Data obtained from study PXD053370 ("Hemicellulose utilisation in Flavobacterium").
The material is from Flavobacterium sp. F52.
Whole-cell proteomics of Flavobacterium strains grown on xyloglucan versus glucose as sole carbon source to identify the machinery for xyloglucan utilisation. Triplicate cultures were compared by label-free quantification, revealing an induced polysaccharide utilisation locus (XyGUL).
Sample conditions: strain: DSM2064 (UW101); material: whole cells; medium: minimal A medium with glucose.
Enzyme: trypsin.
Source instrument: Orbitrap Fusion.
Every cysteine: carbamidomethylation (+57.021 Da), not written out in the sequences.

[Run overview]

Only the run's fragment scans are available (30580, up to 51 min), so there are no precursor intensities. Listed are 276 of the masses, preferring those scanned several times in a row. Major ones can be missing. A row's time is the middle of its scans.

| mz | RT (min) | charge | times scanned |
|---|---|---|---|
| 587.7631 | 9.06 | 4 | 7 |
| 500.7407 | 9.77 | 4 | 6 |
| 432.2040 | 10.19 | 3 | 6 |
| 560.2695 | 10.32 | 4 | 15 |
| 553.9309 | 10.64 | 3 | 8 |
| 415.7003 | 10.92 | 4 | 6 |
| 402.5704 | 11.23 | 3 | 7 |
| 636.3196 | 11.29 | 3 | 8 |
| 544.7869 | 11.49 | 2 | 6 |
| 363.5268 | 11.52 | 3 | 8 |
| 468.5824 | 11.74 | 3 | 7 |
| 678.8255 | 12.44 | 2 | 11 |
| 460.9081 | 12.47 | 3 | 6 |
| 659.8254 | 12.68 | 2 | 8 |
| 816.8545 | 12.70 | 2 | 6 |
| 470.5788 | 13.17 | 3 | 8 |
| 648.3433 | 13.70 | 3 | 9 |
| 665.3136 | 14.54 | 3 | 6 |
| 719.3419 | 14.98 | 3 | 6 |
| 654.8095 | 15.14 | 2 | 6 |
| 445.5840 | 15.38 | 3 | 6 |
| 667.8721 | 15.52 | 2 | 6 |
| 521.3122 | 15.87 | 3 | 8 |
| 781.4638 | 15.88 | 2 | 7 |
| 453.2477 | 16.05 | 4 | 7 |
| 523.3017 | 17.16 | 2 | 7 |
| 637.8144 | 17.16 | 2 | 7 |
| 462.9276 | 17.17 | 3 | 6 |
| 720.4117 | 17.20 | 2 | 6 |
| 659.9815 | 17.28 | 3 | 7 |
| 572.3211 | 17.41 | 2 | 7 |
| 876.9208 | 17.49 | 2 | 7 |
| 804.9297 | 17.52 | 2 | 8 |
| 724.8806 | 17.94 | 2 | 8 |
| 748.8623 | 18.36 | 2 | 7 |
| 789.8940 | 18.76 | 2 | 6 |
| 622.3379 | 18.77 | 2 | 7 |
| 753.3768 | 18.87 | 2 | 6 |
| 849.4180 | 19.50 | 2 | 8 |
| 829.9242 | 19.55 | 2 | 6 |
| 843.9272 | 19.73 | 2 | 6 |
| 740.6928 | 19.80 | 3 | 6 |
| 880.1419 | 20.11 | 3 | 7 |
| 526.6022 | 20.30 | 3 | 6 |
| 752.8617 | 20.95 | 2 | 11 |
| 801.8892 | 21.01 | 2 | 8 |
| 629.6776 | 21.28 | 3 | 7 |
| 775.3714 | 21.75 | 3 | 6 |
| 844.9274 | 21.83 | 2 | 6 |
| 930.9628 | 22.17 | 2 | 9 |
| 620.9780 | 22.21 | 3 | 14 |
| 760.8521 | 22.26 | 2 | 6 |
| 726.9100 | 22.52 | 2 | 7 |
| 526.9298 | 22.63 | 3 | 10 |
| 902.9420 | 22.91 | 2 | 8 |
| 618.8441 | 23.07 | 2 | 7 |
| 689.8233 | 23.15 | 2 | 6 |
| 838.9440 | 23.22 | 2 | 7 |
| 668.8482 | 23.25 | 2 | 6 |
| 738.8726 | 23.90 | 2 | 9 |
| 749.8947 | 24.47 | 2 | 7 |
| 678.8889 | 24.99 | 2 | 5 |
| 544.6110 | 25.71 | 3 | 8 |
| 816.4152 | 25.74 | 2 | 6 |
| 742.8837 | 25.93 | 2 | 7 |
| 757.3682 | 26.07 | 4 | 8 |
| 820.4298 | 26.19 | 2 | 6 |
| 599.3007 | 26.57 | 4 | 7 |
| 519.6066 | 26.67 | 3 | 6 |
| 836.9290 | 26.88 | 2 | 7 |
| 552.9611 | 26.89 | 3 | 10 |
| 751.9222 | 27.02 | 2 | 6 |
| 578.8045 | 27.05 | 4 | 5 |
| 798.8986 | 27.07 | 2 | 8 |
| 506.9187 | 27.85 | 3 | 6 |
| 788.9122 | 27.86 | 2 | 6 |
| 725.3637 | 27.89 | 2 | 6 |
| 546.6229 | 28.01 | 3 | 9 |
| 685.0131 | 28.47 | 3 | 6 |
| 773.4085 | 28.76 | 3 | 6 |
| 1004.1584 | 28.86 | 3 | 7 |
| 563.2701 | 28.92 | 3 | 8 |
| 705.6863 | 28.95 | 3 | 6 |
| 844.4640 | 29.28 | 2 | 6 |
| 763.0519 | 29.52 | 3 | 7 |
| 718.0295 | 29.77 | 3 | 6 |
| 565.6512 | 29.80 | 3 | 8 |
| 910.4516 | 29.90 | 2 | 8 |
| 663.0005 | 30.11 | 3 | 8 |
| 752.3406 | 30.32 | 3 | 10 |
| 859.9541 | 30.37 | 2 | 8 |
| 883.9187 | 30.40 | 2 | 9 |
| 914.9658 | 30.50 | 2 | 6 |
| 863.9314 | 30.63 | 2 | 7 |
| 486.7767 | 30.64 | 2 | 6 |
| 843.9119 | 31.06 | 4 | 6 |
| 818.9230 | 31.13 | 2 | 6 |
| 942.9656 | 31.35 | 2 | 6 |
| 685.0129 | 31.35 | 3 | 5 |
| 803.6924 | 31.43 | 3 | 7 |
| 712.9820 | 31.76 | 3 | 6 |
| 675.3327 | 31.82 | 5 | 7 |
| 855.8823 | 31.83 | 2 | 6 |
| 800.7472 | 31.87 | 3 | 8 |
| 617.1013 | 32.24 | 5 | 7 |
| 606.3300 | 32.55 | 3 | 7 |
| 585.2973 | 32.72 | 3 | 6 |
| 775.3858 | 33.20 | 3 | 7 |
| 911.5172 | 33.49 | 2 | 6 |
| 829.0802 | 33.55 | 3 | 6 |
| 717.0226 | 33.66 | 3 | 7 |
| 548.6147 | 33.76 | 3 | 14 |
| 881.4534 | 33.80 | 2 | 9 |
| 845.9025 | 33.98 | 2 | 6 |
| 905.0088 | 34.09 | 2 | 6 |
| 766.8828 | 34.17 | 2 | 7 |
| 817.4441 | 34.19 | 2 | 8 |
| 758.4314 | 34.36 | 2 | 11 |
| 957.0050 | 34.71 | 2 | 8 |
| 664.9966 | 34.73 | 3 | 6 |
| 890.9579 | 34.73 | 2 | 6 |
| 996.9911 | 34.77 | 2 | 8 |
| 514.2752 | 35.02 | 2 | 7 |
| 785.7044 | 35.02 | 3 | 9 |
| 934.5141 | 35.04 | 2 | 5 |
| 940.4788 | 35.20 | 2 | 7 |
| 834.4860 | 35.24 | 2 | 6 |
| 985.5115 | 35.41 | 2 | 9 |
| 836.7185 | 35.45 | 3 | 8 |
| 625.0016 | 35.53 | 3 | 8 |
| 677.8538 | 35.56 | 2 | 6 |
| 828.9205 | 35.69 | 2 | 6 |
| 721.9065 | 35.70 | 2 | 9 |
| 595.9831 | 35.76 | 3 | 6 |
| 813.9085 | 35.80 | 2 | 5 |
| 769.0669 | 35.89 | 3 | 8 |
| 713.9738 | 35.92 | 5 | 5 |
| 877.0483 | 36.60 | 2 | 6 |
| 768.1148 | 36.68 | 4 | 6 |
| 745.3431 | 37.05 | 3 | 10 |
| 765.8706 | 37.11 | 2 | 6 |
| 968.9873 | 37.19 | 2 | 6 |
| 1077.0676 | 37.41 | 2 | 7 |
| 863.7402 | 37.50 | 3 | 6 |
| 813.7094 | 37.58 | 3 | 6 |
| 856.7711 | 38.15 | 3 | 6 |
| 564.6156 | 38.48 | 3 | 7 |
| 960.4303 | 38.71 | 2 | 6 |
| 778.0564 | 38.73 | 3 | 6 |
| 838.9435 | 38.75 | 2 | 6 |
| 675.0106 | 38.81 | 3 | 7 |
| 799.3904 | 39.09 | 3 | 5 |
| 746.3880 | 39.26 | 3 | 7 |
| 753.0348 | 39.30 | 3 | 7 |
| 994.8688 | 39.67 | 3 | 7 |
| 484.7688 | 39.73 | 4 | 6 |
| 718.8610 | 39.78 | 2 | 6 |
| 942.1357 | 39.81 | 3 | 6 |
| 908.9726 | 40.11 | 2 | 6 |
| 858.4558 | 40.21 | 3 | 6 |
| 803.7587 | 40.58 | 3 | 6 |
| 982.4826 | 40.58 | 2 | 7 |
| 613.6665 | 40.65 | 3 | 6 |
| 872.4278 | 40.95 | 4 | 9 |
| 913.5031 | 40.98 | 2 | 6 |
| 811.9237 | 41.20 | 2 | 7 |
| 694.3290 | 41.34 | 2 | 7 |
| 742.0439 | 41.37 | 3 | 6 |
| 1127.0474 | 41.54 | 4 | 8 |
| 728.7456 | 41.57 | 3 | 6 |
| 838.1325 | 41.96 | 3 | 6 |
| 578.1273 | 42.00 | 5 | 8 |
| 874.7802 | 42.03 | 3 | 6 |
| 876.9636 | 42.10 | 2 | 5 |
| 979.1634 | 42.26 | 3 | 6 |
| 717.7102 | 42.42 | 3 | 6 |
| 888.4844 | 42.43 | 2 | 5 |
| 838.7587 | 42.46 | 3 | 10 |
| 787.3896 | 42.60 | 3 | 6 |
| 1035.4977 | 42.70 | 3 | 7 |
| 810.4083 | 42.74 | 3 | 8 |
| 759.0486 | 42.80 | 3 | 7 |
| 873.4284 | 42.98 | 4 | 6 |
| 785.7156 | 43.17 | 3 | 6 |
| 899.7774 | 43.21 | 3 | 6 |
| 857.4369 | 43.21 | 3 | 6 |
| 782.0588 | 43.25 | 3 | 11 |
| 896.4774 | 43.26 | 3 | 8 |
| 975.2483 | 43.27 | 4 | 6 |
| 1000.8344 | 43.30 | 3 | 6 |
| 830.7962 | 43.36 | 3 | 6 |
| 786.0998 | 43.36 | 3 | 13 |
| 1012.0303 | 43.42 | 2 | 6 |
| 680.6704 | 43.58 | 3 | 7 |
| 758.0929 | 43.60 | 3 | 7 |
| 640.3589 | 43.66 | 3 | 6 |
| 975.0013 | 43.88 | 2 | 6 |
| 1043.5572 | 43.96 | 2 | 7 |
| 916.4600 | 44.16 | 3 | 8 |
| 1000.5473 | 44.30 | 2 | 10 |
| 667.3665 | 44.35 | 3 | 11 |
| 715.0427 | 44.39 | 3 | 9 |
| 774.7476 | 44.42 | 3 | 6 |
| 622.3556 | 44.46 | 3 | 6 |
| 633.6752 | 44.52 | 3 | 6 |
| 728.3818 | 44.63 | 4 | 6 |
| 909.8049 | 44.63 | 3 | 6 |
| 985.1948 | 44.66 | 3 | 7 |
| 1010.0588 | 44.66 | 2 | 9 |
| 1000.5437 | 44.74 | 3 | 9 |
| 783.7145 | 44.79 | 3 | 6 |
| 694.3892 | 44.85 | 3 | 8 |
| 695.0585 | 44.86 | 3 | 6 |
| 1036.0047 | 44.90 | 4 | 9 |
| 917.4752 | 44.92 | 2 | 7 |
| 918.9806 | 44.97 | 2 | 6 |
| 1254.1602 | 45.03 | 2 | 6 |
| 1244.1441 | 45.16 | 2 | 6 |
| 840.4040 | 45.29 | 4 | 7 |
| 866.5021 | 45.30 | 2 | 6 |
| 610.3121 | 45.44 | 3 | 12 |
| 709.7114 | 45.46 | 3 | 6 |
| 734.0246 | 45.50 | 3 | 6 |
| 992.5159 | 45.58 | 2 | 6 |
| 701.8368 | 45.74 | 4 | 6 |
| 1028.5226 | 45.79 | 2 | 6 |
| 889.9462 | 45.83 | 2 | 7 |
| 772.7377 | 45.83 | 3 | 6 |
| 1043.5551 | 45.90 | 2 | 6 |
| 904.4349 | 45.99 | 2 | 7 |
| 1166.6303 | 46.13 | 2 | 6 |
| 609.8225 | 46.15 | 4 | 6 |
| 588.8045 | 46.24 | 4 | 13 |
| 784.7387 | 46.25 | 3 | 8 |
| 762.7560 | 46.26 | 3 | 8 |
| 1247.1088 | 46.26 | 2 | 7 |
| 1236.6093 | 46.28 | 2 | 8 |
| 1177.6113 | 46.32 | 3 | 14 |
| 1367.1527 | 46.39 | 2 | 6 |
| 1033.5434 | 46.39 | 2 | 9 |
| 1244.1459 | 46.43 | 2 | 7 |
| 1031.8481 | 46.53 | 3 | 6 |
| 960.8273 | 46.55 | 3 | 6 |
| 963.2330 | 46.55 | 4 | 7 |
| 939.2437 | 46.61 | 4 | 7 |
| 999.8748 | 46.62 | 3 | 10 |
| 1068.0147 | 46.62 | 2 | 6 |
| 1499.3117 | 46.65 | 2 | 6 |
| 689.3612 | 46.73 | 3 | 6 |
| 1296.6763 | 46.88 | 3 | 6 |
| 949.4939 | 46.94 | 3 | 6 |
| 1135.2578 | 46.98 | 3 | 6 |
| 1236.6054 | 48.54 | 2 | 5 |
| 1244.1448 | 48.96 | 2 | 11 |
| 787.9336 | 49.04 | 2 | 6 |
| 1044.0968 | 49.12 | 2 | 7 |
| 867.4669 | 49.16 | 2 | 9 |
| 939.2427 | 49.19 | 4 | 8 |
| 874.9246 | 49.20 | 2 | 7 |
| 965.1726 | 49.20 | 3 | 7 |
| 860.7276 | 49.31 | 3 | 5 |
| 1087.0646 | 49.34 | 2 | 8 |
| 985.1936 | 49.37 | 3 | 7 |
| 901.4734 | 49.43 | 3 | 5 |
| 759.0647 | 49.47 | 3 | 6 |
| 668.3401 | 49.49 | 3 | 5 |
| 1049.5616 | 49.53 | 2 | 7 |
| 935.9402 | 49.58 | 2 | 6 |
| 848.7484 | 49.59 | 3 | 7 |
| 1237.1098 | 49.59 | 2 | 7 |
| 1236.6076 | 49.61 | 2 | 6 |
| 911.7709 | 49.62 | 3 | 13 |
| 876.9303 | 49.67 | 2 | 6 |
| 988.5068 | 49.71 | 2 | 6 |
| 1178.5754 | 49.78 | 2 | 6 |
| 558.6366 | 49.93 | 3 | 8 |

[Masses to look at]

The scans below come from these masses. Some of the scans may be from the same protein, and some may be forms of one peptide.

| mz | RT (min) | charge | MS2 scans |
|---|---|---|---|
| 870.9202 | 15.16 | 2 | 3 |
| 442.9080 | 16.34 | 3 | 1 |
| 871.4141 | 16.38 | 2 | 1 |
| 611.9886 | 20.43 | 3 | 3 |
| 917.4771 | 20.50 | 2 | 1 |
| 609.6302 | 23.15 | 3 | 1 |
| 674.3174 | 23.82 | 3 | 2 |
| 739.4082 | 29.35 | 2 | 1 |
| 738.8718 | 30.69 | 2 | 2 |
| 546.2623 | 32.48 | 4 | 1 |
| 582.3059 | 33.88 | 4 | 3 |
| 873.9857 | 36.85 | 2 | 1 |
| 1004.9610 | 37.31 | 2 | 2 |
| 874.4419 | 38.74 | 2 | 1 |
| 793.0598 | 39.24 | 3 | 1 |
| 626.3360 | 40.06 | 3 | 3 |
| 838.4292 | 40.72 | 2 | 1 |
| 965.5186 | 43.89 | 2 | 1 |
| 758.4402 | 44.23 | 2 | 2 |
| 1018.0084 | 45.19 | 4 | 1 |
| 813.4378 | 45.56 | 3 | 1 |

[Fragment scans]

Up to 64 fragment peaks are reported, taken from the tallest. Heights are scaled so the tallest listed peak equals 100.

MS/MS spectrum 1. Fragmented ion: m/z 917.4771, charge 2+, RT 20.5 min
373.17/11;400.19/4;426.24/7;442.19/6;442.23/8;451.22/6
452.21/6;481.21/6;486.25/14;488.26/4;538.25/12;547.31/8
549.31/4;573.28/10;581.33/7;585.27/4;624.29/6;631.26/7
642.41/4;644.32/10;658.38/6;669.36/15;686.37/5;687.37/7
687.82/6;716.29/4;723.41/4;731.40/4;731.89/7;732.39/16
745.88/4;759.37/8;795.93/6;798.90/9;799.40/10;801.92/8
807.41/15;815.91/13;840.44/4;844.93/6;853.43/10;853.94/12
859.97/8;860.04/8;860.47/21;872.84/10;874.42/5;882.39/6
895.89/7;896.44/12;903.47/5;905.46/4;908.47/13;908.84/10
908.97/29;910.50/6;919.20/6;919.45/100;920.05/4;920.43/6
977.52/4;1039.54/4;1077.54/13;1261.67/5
Likeliest peptide: DKEISIATASRDETIGK (confidence 99%)
Assignments: 547.31 y5 | 905.46 y8 | 1077.54 y10 | 1261.67 y12 | 731.40 y14^2 | 795.93 y15^2 | 859.97 y16^2 | 373.17 b3 | 486.25 b4 | 573.28 b5 | 686.37 b6 | 644.32 b12^2 | 759.37 b14^2 | 815.91 b15^2 | 669.36 b6-NH3 | 840.44 b8-H2O | 807.41 b15-NH3^2 | 908.47 p-H2O^2 | 908.97 p-NH3^2

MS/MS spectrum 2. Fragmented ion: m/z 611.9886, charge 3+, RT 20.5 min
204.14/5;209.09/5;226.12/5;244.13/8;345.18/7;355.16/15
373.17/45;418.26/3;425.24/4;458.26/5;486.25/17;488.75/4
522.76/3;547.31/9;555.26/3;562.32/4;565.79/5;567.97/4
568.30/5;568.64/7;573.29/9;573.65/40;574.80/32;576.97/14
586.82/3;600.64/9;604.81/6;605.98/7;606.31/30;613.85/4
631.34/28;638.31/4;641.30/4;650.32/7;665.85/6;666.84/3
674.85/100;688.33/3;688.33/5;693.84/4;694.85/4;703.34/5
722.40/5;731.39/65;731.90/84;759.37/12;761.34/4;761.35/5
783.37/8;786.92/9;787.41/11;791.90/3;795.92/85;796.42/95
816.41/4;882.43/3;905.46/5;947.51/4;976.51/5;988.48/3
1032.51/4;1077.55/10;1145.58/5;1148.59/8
Same neutral mass as scan 1, in a different charge state and at about the same time. Shared peaks include scan 1's b4, b5, b14^2, y5, y8, y10, y14^2 and y15^2.
Likeliest peptide: DKEISIATASRDETIGK (confidence 99%)
Assignments: 204.14 y2 | 418.26 y4 | 547.31 y5 | 905.46 y8 | 976.51 y9 | 488.75 y9^2 | 1077.55 y10 | 1148.59 y11 | 574.80 y11^2 | 631.34 y12^2 | 674.85 y13^2 | 731.39 y14^2 | 795.92 y15^2 | 573.65 y16^3 | 244.13 b2 | 373.17 b3 | 486.25 b4 | 573.29 b5 | 586.82 b11^2 | 759.37 b14^2 | 565.79 y11-H2O^2 | 665.85 y13-H2O^2 | 722.40 y14-H2O^2 | 786.92 y15-H2O^2 | 787.41 y15-NH3^2 | 226.12 b2-H2O | 355.16 b3-H2O | 345.18 a3 | 458.26 a4 | 605.98 p-H2O^3 | 606.31 p-NH3^3 | 731.90 y14^2 M+1 | 796.42 y15^2 M+1

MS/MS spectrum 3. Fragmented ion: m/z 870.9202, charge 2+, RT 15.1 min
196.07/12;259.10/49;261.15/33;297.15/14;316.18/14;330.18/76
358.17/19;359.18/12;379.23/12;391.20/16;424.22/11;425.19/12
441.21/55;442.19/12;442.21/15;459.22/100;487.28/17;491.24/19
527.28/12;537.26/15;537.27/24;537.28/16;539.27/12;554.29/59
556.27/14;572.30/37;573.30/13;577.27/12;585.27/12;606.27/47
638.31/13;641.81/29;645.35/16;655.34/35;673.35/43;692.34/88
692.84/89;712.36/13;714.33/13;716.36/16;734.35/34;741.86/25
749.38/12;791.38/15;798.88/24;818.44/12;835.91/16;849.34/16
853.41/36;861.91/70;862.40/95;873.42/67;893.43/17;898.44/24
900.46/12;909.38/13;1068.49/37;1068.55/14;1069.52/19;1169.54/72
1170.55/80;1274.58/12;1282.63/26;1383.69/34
Likeliest peptide: GSNVTITGNYKDTENK (confidence 99%)
Assignments: 261.15 y2 | 491.24 y4 | 606.27 y5 | 734.35 y6 | 1068.49 y9 | 1169.54 y10 | 585.27 y10^2 | 1282.63 y11 | 641.81 y11^2 | 1383.69 y12 | 692.34 y12^2 | 741.86 y13^2 | 798.88 y14^2 | 259.10 b3 | 358.17 b4 | 459.22 b5 | 572.30 b6 | 673.35 b7 | 716.36 y6-H2O | 441.21 b5-H2O | 442.19 b5-NH3 | 554.29 b6-H2O | 655.34 b7-H2O | 712.36 b8-H2O | 330.18 a4 | 645.35 a7 | 861.91 p-H2O^2 | 862.40 p-NH3^2 | 692.84 y12^2 M+1 | 1170.55 y10 M+1

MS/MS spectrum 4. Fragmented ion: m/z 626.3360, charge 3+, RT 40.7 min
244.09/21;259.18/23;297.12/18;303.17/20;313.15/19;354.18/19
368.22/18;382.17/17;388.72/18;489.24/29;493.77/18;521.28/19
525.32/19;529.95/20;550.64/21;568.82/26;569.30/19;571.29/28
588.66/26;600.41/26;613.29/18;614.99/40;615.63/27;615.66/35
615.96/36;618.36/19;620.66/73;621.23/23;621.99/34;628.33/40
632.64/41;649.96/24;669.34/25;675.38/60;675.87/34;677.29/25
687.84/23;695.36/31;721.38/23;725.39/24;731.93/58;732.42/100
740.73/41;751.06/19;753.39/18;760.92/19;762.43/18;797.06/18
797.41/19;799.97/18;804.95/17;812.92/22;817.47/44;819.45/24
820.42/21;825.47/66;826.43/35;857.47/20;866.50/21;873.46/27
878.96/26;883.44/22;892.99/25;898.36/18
Likeliest peptide: NNWLNVHGLNDINLLK (confidence 60%)
Assignments: 600.41 y5 | 568.82 y10^2 | 618.36 y11^2 | 675.38 y12^2 | 731.93 y13^2 | 873.46 y15-NH3^2 | 620.66 p-NH3^3 | 732.42 y13^2 M+1

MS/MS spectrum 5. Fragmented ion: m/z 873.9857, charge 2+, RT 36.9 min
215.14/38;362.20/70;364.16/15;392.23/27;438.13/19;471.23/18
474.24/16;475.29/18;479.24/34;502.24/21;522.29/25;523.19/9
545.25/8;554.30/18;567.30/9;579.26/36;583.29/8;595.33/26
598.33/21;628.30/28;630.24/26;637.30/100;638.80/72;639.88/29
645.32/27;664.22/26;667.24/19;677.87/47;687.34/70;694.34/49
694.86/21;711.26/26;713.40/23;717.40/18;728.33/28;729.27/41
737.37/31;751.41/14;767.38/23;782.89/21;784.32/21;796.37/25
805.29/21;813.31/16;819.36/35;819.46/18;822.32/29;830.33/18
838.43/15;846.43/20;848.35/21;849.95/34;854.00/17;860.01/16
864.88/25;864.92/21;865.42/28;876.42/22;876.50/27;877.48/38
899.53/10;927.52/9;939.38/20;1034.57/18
Likeliest peptide: LTNRIDTIGIQEFVK (confidence 90%)
Assignments: 522.29 y4 | 1034.57 y9 | 215.14 b2 | 713.40 b6 | 927.52 b8 | 677.87 b12^2 | 751.41 b13^2 | 899.53 a8

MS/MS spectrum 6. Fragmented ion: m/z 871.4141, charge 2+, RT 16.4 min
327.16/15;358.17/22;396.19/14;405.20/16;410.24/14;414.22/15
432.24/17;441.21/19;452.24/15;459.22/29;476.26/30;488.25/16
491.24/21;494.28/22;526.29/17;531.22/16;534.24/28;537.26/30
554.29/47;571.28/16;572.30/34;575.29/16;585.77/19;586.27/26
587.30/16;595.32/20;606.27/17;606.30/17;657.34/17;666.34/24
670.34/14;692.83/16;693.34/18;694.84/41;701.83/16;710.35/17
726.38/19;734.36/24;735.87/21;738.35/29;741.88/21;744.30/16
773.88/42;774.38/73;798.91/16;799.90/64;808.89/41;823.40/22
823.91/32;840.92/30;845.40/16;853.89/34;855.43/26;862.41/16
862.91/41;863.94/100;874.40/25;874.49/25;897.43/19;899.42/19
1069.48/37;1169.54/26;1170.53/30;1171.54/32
Compared with scan 3, the neutral mass is about 0.99 Da heavier. Shared peaks include that scan's b4, b5, b6, y4, y5 and y6. Moved by the same mass, divided by the ion's charge: scan 3's y9 to 1069.48, y10 to 1170.53, y10^2 to 585.77, y12^2 to 692.83.
Likeliest peptide: GSNVTITGN(+0.98)YKDTENK (confidence 98%)
Assignments: 491.24 y4 | 606.27 y5 | 734.36 y6 | 897.43 y7 | 1069.48 y9 | 1170.53 y10 | 585.77 y10^2 | 692.83 y12^2 | 358.17 b4 | 459.22 b5 | 572.30 b6 | 845.40 b9 | 441.21 b5-H2O | 554.29 b6-H2O | 862.41 p-H2O^2 | 862.91 p-NH3^2 | 586.27 y10^2 M+1 | 1171.54 y10 M+1

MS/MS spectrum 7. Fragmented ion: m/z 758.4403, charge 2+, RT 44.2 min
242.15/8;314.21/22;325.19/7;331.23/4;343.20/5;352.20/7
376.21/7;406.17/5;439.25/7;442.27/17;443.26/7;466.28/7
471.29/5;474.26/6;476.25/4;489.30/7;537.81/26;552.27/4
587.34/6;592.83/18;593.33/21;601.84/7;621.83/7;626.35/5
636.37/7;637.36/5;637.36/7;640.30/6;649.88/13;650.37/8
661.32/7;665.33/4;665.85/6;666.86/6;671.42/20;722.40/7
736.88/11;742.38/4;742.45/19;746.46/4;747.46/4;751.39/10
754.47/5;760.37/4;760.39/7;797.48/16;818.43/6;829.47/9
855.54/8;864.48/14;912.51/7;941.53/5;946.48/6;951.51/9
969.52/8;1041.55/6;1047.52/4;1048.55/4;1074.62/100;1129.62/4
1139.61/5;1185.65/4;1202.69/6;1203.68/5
Likeliest peptide: TVLQPLIDFIQTK (confidence 99%)
Assignments: 376.21 y3 | 489.30 y4 | 636.37 y5 | 751.39 y6 | 864.48 y7 | 1074.62 y9 | 537.81 y9^2 | 1202.69 y10 | 601.84 y10^2 | 314.21 b3 | 442.27 b4 | 471.29 y4-H2O | 1185.65 y10-NH3 | 592.83 y10-H2O^2 | 593.33 y10-NH3^2 | 649.88 y11-NH3^2 | 242.15 internal LQ | 343.20 internal IQT | 439.25 internal PLID

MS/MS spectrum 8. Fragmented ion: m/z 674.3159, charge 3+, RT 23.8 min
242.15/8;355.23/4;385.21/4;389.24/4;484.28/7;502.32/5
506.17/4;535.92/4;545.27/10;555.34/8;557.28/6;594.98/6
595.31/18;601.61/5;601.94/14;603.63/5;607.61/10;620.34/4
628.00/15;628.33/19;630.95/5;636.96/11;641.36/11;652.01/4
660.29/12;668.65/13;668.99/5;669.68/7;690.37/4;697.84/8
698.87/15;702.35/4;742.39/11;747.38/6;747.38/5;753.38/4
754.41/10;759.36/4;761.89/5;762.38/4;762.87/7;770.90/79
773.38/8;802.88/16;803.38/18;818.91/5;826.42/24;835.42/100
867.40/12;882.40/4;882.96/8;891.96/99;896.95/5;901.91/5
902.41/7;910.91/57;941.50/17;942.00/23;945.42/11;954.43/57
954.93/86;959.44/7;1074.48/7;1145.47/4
Likeliest peptide: ISSESDSKIDWLDHSSSK (confidence 99%)
Assignments: 545.27 y5 | 660.29 y6 | 773.38 y7 | 1074.48 y9 | 759.36 y13^2 | 802.88 y14^2 | 867.40 y15^2 | 910.91 y16^2 | 607.61 y16^3 | 954.43 y17^2 | 901.91 y16-H2O^2 | 902.41 y16-NH3^2 | 945.42 y17-H2O^2 | 668.65 p-NH3^3 | 803.38 y14^2 M+1 | 954.93 y17^2 M+1

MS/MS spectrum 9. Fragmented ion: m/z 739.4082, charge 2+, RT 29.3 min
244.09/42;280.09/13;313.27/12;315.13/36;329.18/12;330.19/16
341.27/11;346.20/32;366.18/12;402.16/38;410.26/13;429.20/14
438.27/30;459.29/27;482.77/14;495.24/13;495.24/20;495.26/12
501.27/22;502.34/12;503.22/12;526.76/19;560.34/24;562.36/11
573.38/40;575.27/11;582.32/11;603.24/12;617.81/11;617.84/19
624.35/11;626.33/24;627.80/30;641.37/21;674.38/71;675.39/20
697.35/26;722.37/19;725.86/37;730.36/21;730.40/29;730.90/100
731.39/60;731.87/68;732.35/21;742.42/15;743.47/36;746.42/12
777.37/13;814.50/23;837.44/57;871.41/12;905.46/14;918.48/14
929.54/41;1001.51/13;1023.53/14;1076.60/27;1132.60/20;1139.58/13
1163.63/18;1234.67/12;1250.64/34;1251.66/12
Likeliest peptide: KVLNWYNTLQAK (confidence 99%)
Assignments: 346.20 y3 | 459.29 y4 | 560.34 y5 | 674.38 y6 | 837.44 y7 | 1023.53 y8 | 1250.64 y10 | 641.37 b5 | 918.48 b7 | 1132.60 b9 | 329.18 y3-NH3 | 438.27 b4-NH3 | 624.35 b5-NH3 | 1001.51 b8-H2O | 501.27 b8-H2O^2 | 730.40 p-H2O^2 | 730.90 p-NH3^2

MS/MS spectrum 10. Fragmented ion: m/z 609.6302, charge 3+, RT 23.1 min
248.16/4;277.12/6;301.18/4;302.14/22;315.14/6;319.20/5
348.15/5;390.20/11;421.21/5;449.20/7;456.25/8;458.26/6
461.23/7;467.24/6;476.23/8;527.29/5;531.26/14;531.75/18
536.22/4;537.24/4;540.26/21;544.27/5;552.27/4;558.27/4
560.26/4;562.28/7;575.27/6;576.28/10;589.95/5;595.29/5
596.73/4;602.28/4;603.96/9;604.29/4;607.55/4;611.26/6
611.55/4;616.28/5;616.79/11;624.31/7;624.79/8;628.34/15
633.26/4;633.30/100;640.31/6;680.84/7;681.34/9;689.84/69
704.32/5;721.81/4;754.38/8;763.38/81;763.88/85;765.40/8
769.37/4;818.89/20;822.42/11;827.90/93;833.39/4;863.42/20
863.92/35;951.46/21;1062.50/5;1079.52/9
Likeliest peptide: TAEFLWQEGHTAHATK (confidence 99%)
Assignments: 248.16 y2 | 319.20 y3 | 456.25 y4 | 527.29 y5 | 628.34 y6 | 765.40 y7 | 822.42 y8 | 951.46 y9 | 476.23 y9^2 | 1079.52 y10 | 540.26 y10^2 | 633.30 y11^2 | 689.84 y12^2 | 763.38 y13^2 | 827.90 y14^2 | 552.27 y14^3 | 863.42 y15^2 | 302.14 b3 | 449.20 b4 | 562.28 b5 | 1062.50 b9 | 531.26 y10-H2O^2 | 531.75 y10-NH3^2 | 624.79 y11-NH3^2 | 680.84 y12-H2O^2 | 681.34 y12-NH3^2 | 754.38 y13-H2O^2 | 818.89 y14-H2O^2 | 544.27 b5-H2O | 421.21 a4 | 603.96 p-NH3^3 | 315.14 internal WQ | 348.15 internal AEF | 390.20 internal EFL | 576.28 internal EFLW | 763.88 y13^2 M+1 | 863.92 y15^2 M+1

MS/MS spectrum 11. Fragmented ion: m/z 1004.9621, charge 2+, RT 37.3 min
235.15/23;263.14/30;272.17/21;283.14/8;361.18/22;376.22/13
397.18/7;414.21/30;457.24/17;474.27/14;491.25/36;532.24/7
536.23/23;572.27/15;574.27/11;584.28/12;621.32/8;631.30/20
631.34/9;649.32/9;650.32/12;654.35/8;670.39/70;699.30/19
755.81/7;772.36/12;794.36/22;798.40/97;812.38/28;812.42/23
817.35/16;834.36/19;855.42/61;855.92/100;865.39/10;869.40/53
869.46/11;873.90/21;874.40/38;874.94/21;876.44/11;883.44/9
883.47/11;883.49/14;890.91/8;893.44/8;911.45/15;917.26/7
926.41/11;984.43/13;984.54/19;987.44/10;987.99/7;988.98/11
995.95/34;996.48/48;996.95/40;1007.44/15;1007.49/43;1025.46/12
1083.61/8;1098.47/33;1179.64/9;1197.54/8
Likeliest peptide: YVIDGTYVNDPEADFYK (confidence 99%)
Assignments: 457.24 y3 | 572.27 y4 | 772.36 y6 | 869.40 y7 | 984.43 y8 | 1098.47 y9 | 1197.54 y10 | 817.35 y14^2 | 873.90 y15^2 | 263.14 b2 | 376.22 b3 | 491.25 b4 | 649.32 b6 | 812.38 b7 | 911.45 b8 | 865.39 y15-NH3^2 | 631.30 b6-H2O | 794.36 b7-H2O | 893.44 b8-H2O | 1007.49 b9-H2O | 235.15 a2 | 621.32 a6 | 995.95 p-H2O^2 | 874.40 y15^2 M+1
Likely interfering peptide: WINPGDENVTNVPVIADR, 2+, precursor 1005.00. Ions: 361.18 y3 | 414.21 b3 | 474.27 y4 | 670.39 y6 | 883.49 y8 | 984.54 y9 | 1025.46 b9 | 1083.61 y10

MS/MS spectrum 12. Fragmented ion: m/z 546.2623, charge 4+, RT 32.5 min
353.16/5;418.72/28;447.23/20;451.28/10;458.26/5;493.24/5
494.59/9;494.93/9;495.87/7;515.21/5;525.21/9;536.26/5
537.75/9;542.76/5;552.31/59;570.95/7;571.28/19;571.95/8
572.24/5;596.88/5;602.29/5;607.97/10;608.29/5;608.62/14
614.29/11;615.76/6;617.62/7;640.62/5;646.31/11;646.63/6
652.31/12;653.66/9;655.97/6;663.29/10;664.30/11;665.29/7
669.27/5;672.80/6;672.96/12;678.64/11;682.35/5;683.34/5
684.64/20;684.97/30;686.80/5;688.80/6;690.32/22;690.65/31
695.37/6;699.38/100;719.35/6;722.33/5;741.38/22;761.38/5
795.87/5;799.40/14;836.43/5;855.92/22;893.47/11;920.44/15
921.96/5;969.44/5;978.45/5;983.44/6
Likeliest peptide: LNDENDGREFVGHFTLYR (confidence 99%)
Assignments: 552.31 y4 | 699.38 y5 | 836.43 y6 | 418.72 y6^2 | 893.47 y7 | 447.23 y7^2 | 741.38 y12^2 | 494.59 y12^3 | 855.92 y14^2 | 570.95 y14^3 | 920.44 y15^2 | 652.31 y16^3 | 690.32 y17^3 | 682.35 y5-NH3 | 969.44 y16-NH3^2 | 665.29 b12-NH3^2 | 494.93 y12^3 M+1 | 690.65 y17^3 M+1

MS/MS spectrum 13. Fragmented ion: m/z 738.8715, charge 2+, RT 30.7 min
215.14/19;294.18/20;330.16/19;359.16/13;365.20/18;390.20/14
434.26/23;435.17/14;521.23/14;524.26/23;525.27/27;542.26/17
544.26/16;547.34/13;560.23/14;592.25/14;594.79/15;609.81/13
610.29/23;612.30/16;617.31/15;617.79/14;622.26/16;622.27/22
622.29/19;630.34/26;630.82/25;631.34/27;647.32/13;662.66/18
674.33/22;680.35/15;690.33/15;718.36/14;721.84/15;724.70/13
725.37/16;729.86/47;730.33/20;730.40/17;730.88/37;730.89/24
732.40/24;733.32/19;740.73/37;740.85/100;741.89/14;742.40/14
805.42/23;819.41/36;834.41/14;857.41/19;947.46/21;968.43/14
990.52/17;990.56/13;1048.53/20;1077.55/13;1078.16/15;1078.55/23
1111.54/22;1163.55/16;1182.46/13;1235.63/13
Likeliest peptide: TLDDNLEEISVTK (confidence 80%)
Assignments: 434.26 y4 | 547.34 y5 | 805.42 y7 | 215.14 b2 | 330.16 b3 | 729.86 p-H2O^2

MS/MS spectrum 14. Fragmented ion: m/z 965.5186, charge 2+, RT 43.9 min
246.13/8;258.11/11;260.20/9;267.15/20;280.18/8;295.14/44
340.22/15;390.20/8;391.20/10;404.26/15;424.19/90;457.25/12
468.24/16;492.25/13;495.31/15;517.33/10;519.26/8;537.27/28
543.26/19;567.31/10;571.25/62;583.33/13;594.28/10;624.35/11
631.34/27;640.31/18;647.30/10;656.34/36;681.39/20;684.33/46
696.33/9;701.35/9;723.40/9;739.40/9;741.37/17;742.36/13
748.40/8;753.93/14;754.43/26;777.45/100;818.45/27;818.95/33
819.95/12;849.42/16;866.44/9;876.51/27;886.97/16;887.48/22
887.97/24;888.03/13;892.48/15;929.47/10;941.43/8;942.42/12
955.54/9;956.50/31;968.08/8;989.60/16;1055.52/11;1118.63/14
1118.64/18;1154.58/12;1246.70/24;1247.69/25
Likeliest peptide: FFEFIGAELVPYIEKK (confidence 99%)
Assignments: 517.33 y4 | 777.45 y6 | 876.51 y7 | 989.60 y8 | 495.31 y8^2 | 1118.64 y9 | 1246.70 y11 | 753.93 y13^2 | 818.45 y14^2 | 295.14 b2 | 424.19 b3 | 571.25 b4 | 684.33 b5 | 741.37 b6 | 941.43 b8 | 267.15 a2 | 543.26 a4 | 656.34 a5 | 956.50 p-H2O^2 | 258.11 internal GAE | 537.27 internal FEFI | 631.34 internal PYIEK | 818.95 y14^2 M+1 | 1247.69 y11 M+1

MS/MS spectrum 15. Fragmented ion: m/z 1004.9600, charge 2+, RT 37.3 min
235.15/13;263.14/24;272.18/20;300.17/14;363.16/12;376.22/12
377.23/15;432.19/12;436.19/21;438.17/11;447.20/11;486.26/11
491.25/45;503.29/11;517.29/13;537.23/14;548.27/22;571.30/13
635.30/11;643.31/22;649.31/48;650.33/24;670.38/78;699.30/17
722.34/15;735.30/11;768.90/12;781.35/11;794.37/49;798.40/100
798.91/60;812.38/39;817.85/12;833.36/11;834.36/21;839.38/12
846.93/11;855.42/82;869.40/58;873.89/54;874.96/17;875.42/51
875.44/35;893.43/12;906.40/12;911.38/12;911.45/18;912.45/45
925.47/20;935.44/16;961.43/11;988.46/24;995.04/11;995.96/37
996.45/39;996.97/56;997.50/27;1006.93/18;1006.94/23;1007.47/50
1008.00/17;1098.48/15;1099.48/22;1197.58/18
Same precursor as scan 11 and at about the same time. Shared peaks include that scan's b3, b4, b6, b7, b8, y7, y9 and y15^2.
Likeliest peptide: YVIDGTYVNDPEADFYK (confidence 99%)
Assignments: 643.31 y5 | 869.40 y7 | 1098.48 y9 | 873.89 y15^2 | 263.14 b2 | 376.22 b3 | 491.25 b4 | 548.27 b5 | 649.31 b6 | 812.38 b7 | 911.45 b8 | 794.37 b7-H2O | 893.43 b8-H2O | 1007.47 b9-H2O | 995.96 p-H2O^2 | 996.45 p-NH3^2

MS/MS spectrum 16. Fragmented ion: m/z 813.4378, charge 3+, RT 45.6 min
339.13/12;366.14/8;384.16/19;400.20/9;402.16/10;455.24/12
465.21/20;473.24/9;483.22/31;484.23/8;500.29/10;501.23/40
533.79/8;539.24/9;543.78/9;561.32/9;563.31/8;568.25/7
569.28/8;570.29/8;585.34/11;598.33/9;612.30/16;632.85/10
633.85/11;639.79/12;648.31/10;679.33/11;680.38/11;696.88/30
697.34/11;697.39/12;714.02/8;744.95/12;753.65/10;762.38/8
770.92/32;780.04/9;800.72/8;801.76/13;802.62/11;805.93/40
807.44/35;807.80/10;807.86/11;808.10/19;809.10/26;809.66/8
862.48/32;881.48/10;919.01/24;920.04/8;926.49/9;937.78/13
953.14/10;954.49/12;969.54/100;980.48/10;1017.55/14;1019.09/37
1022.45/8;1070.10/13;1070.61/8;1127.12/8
Likeliest peptide: EGNTVTIIAFGAPVHWALETLAK (confidence 90%)
Assignments: 561.32 y5 | 632.85 y11^2 | 696.88 y13^2 | 805.93 y15^2 | 862.48 y16^2 | 919.01 y17^2 | 969.54 y18^2 | 1019.09 y19^2 | 402.16 b4 | 501.23 b5 | 483.22 b5-H2O | 881.48 b9-H2O | 473.24 a5 | 807.44 p-H2O^3

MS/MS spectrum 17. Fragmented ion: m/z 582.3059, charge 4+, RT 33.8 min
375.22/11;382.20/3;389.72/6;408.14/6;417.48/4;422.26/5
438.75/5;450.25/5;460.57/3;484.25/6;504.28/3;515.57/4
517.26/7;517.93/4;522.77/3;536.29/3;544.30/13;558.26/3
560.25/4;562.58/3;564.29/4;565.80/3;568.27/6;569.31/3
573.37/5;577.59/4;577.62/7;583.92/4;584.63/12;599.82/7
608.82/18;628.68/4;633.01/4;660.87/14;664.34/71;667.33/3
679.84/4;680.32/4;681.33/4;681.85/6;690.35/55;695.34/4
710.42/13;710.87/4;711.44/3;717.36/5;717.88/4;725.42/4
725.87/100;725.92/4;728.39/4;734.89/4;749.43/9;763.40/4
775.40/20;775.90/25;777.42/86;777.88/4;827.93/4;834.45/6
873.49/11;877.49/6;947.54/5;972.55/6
Likeliest peptide: AQHLVDIVAYEDVYHNAIKK (confidence 99%)
Assignments: 573.37 y5 | 710.42 y6 | 873.49 y7 | 972.55 y8 | 544.30 y9^2 | 608.82 y10^2 | 690.35 y11^2 | 460.57 y11^3 | 725.87 y12^2 | 484.25 y12^3 | 775.40 y13^2 | 517.26 y13^3 | 450.25 b4 | 664.34 b6 | 777.42 b7 | 438.75 b8^2 | 947.54 b9 | 599.82 y10-H2O^2 | 681.33 y11-H2O^2 | 681.85 y11-NH3^2 | 717.36 y12-NH3^2 | 749.43 a7 | 408.14 internal YED | 775.90 y13^2 M+1

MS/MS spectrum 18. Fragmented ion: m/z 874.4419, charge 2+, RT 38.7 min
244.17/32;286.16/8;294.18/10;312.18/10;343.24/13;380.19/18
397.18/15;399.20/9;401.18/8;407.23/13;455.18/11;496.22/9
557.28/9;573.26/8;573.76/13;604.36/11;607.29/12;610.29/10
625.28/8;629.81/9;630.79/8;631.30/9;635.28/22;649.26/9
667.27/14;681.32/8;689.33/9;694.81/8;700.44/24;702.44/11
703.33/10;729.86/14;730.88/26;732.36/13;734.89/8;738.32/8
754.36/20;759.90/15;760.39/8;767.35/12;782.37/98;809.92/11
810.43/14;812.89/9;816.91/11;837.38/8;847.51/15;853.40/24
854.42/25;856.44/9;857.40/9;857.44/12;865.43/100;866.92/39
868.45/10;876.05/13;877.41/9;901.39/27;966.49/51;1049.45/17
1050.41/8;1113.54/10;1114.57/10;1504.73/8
Likeliest peptide: ETGHQNAYFPLFVPK (confidence 99%)
Assignments: 244.17 y2 | 343.24 y3 | 700.44 y6 | 847.51 y7 | 730.88 y12^2 | 809.92 y14^2 | 667.27 b6 | 738.32 b7 | 901.39 b8 | 573.26 b10^2 | 629.81 b11^2 | 703.33 b12^2 | 1504.73 b13 | 649.26 b6-H2O | 694.81 b12-NH3^2 | 865.43 p-H2O^2 | 496.22 internal NAYF

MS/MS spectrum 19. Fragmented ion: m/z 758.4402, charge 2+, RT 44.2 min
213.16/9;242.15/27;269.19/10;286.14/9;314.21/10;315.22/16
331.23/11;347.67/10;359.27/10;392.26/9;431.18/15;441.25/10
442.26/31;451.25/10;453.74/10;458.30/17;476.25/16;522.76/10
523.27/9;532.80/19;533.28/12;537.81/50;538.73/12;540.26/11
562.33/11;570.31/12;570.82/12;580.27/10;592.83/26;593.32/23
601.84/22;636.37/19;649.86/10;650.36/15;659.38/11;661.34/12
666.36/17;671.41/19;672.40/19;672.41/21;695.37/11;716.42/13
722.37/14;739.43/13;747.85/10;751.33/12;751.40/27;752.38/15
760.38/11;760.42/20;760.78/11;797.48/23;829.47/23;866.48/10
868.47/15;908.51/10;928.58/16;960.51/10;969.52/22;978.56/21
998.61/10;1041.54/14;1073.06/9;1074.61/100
Same precursor as scan 7 and at about the same time. Recurring here: scan 7's b3, b4, y5, y6, y9, y9^2 and y10^2.
Likeliest peptide: TVLQPLIDFIQTK (confidence 90%)
Assignments: 636.37 y5 | 751.40 y6 | 1074.61 y9 | 537.81 y9^2 | 601.84 y10^2 | 314.21 b3 | 442.26 b4 | 592.83 y10-H2O^2 | 593.32 y10-NH3^2 | 649.86 y11-NH3^2 | 650.36 y11-NH3^2 M+1

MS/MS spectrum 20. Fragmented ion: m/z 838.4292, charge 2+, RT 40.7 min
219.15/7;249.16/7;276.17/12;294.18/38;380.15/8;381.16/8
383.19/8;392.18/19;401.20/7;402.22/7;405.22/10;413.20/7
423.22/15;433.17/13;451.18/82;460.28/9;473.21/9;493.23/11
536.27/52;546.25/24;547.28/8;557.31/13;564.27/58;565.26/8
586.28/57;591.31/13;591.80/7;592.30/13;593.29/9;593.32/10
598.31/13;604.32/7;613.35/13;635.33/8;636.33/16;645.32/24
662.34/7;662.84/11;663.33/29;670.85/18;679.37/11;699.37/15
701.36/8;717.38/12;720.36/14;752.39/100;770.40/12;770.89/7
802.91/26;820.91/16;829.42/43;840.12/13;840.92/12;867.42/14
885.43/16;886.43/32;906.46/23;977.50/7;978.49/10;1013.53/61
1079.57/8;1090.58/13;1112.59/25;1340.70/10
Likeliest peptide: ATYDLVKDAIYEFK (confidence 99%)
Assignments: 294.18 y2 | 423.22 y3 | 586.28 y4 | 699.37 y5 | 770.40 y6 | 885.43 y7 | 1013.53 y8 | 1112.59 y9 | 613.35 y10^2 | 1340.70 y11 | 670.85 y11^2 | 752.39 y12^2 | 802.91 y13^2 | 451.18 b4 | 564.27 b5 | 663.33 b6 | 906.46 b8 | 977.50 b9 | 1090.58 b10 | 405.22 y3-H2O | 867.42 y7-H2O | 662.34 y11-NH3^2 | 433.17 b4-H2O | 546.25 b5-H2O | 645.32 b6-H2O | 536.27 a5 | 829.42 p-H2O^2 | 380.15 internal TYD | 392.18 internal YDL | 493.23 internal TYDL

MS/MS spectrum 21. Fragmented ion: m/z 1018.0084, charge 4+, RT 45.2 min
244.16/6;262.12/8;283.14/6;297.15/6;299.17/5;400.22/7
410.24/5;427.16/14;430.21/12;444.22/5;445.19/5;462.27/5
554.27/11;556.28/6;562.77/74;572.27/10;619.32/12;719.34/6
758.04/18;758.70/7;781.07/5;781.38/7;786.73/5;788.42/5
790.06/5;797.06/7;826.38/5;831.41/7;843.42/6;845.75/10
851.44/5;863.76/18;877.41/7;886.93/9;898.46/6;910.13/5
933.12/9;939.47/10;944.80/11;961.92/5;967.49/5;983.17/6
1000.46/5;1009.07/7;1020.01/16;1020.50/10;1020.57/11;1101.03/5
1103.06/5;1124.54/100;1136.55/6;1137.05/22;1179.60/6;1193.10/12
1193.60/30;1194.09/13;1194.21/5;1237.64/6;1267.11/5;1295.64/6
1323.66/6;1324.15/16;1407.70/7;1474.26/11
Likeliest peptide: NNSEITILHMLELPHQTNDAIFGGVSIPETMLFMQK (confidence 60%)
Assignments: 898.46 y7 | 1124.54 y9 | 562.77 y9^2 | 1237.64 y10 | 619.32 y10^2 | 1101.03 b19^2 | 1136.55 b20^2 | 758.04 b20^3 | 1193.10 b21^2 | 863.76 b23^3 | 1323.66 b24^2 | 944.80 b26^3 | 554.27 y9-NH3^2 | 427.16 b4-H2O | 1407.70 b26-H2O^2 | 572.27 internal PETML | 719.34 internal PETMLF | 1193.60 b21^2 M+1 | 1324.15 b24^2 M+1

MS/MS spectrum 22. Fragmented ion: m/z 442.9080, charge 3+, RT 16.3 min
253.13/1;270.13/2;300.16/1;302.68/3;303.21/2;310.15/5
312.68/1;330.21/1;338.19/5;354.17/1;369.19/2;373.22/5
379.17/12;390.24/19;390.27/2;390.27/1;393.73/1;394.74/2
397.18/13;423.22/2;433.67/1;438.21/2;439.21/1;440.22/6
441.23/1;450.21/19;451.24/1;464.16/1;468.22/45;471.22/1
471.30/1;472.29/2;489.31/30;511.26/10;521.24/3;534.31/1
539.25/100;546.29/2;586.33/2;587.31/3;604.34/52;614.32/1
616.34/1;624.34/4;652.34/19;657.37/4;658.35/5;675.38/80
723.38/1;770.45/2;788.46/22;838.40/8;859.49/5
Likeliest peptide: not identified

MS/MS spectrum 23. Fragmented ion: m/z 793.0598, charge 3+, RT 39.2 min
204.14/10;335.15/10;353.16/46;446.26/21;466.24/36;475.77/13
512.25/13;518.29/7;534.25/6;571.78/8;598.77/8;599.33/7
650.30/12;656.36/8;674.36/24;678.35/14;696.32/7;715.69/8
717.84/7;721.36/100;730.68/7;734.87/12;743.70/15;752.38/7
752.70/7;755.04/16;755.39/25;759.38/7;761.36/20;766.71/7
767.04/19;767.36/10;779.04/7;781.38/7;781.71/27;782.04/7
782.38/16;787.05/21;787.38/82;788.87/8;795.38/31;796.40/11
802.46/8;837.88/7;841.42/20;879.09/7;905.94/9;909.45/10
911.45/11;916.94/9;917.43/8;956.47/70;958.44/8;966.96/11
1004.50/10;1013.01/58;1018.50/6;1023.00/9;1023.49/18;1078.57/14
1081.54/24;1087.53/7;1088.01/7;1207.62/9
Likeliest peptide: NTHITEVNNFEEFKEVLEGK (confidence 99%)
Assignments: 204.14 y2 | 446.26 y4 | 674.36 y6 | 802.46 y7 | 1078.57 y9 | 1207.62 y10 | 734.87 y12^2 | 841.42 y14^2 | 905.94 y15^2 | 956.47 y16^2 | 1013.01 y17^2 | 1081.54 y18^2 | 721.36 y18^3 | 353.16 b3 | 466.24 b4 | 696.32 b6 | 909.45 b8 | 1023.49 b9 | 512.25 b9^2 | 650.30 b11^2 | 916.94 b15^2 | 1023.00 b17^2 | 1087.53 b18^2 | 656.36 y6-H2O | 1004.50 y17-NH3^2 | 335.15 b3-H2O | 787.05 p-H2O^3 | 787.38 p-NH3^3 | 534.25 internal EEFK

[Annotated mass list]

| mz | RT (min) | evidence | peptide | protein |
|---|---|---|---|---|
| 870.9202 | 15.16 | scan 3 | GSNVTITGNYKDTENK | - |
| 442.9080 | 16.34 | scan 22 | not assigned | - |
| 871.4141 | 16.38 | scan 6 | GSNVTITGN(+0.98)YKDTENK | - |
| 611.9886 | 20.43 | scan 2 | DKEISIATASRDETIGK | - |
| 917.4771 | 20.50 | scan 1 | DKEISIATASRDETIGK | - |
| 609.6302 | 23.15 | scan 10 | TAEFLWQEGHTAHATK | proS |
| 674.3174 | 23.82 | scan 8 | ISSESDSKIDWLDHSSSK | - |
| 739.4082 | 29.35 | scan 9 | KVLNWYNTLQAK | - |
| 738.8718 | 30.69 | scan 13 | TLDDNLEEISVTK (uncertain) | - |
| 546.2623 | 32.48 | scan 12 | LNDENDGREFVGHFTLYR | - |
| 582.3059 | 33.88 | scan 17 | AQHLVDIVAYEDVYHNAIKK | - |
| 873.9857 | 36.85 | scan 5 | LTNRIDTIGIQEFVK | - |
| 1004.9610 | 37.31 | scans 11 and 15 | YVIDGTYVNDPEADFYK | Glycogen branching enzyme (A0AAC9GHH4) |
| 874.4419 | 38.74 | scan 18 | ETGHQNAYFPLFVPK | proS |
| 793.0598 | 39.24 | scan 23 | NTHITEVNNFEEFKEVLEGK | proS |
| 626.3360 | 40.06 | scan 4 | NNWLNVHGLNDINLLK (uncertain) | - |
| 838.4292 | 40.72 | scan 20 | ATYDLVKDAIYEFK | Glycogen branching enzyme (A0AAC9GHH4) |
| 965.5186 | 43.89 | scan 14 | FFEFIGAELVPYIEKK | - |
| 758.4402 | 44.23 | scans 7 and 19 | TVLQPLIDFIQTK | - |
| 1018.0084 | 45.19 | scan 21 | NNSEITILHMLELPHQTNDAIFGGVSIPETMLFMQK (uncertain) | - |
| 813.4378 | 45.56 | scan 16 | EGNTVTIIAFGAPVHWALETLAK | - |

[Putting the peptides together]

- Scans 10, 18 and 23: 3 peptides of Proline--tRNA ligase (proS, A0A444W486, Flavobacterium anhuiense). These scans cover residues 58-72, 166-181 and 416-435 of its 492 residues.
- Scans 11, 15 and 20: 2 peptides of Glycogen branching enzyme (BB050_01148, A0AAC9GHH4, Flavobacterium anhuiense). These scans cover residues 54-84 of its 98 residues.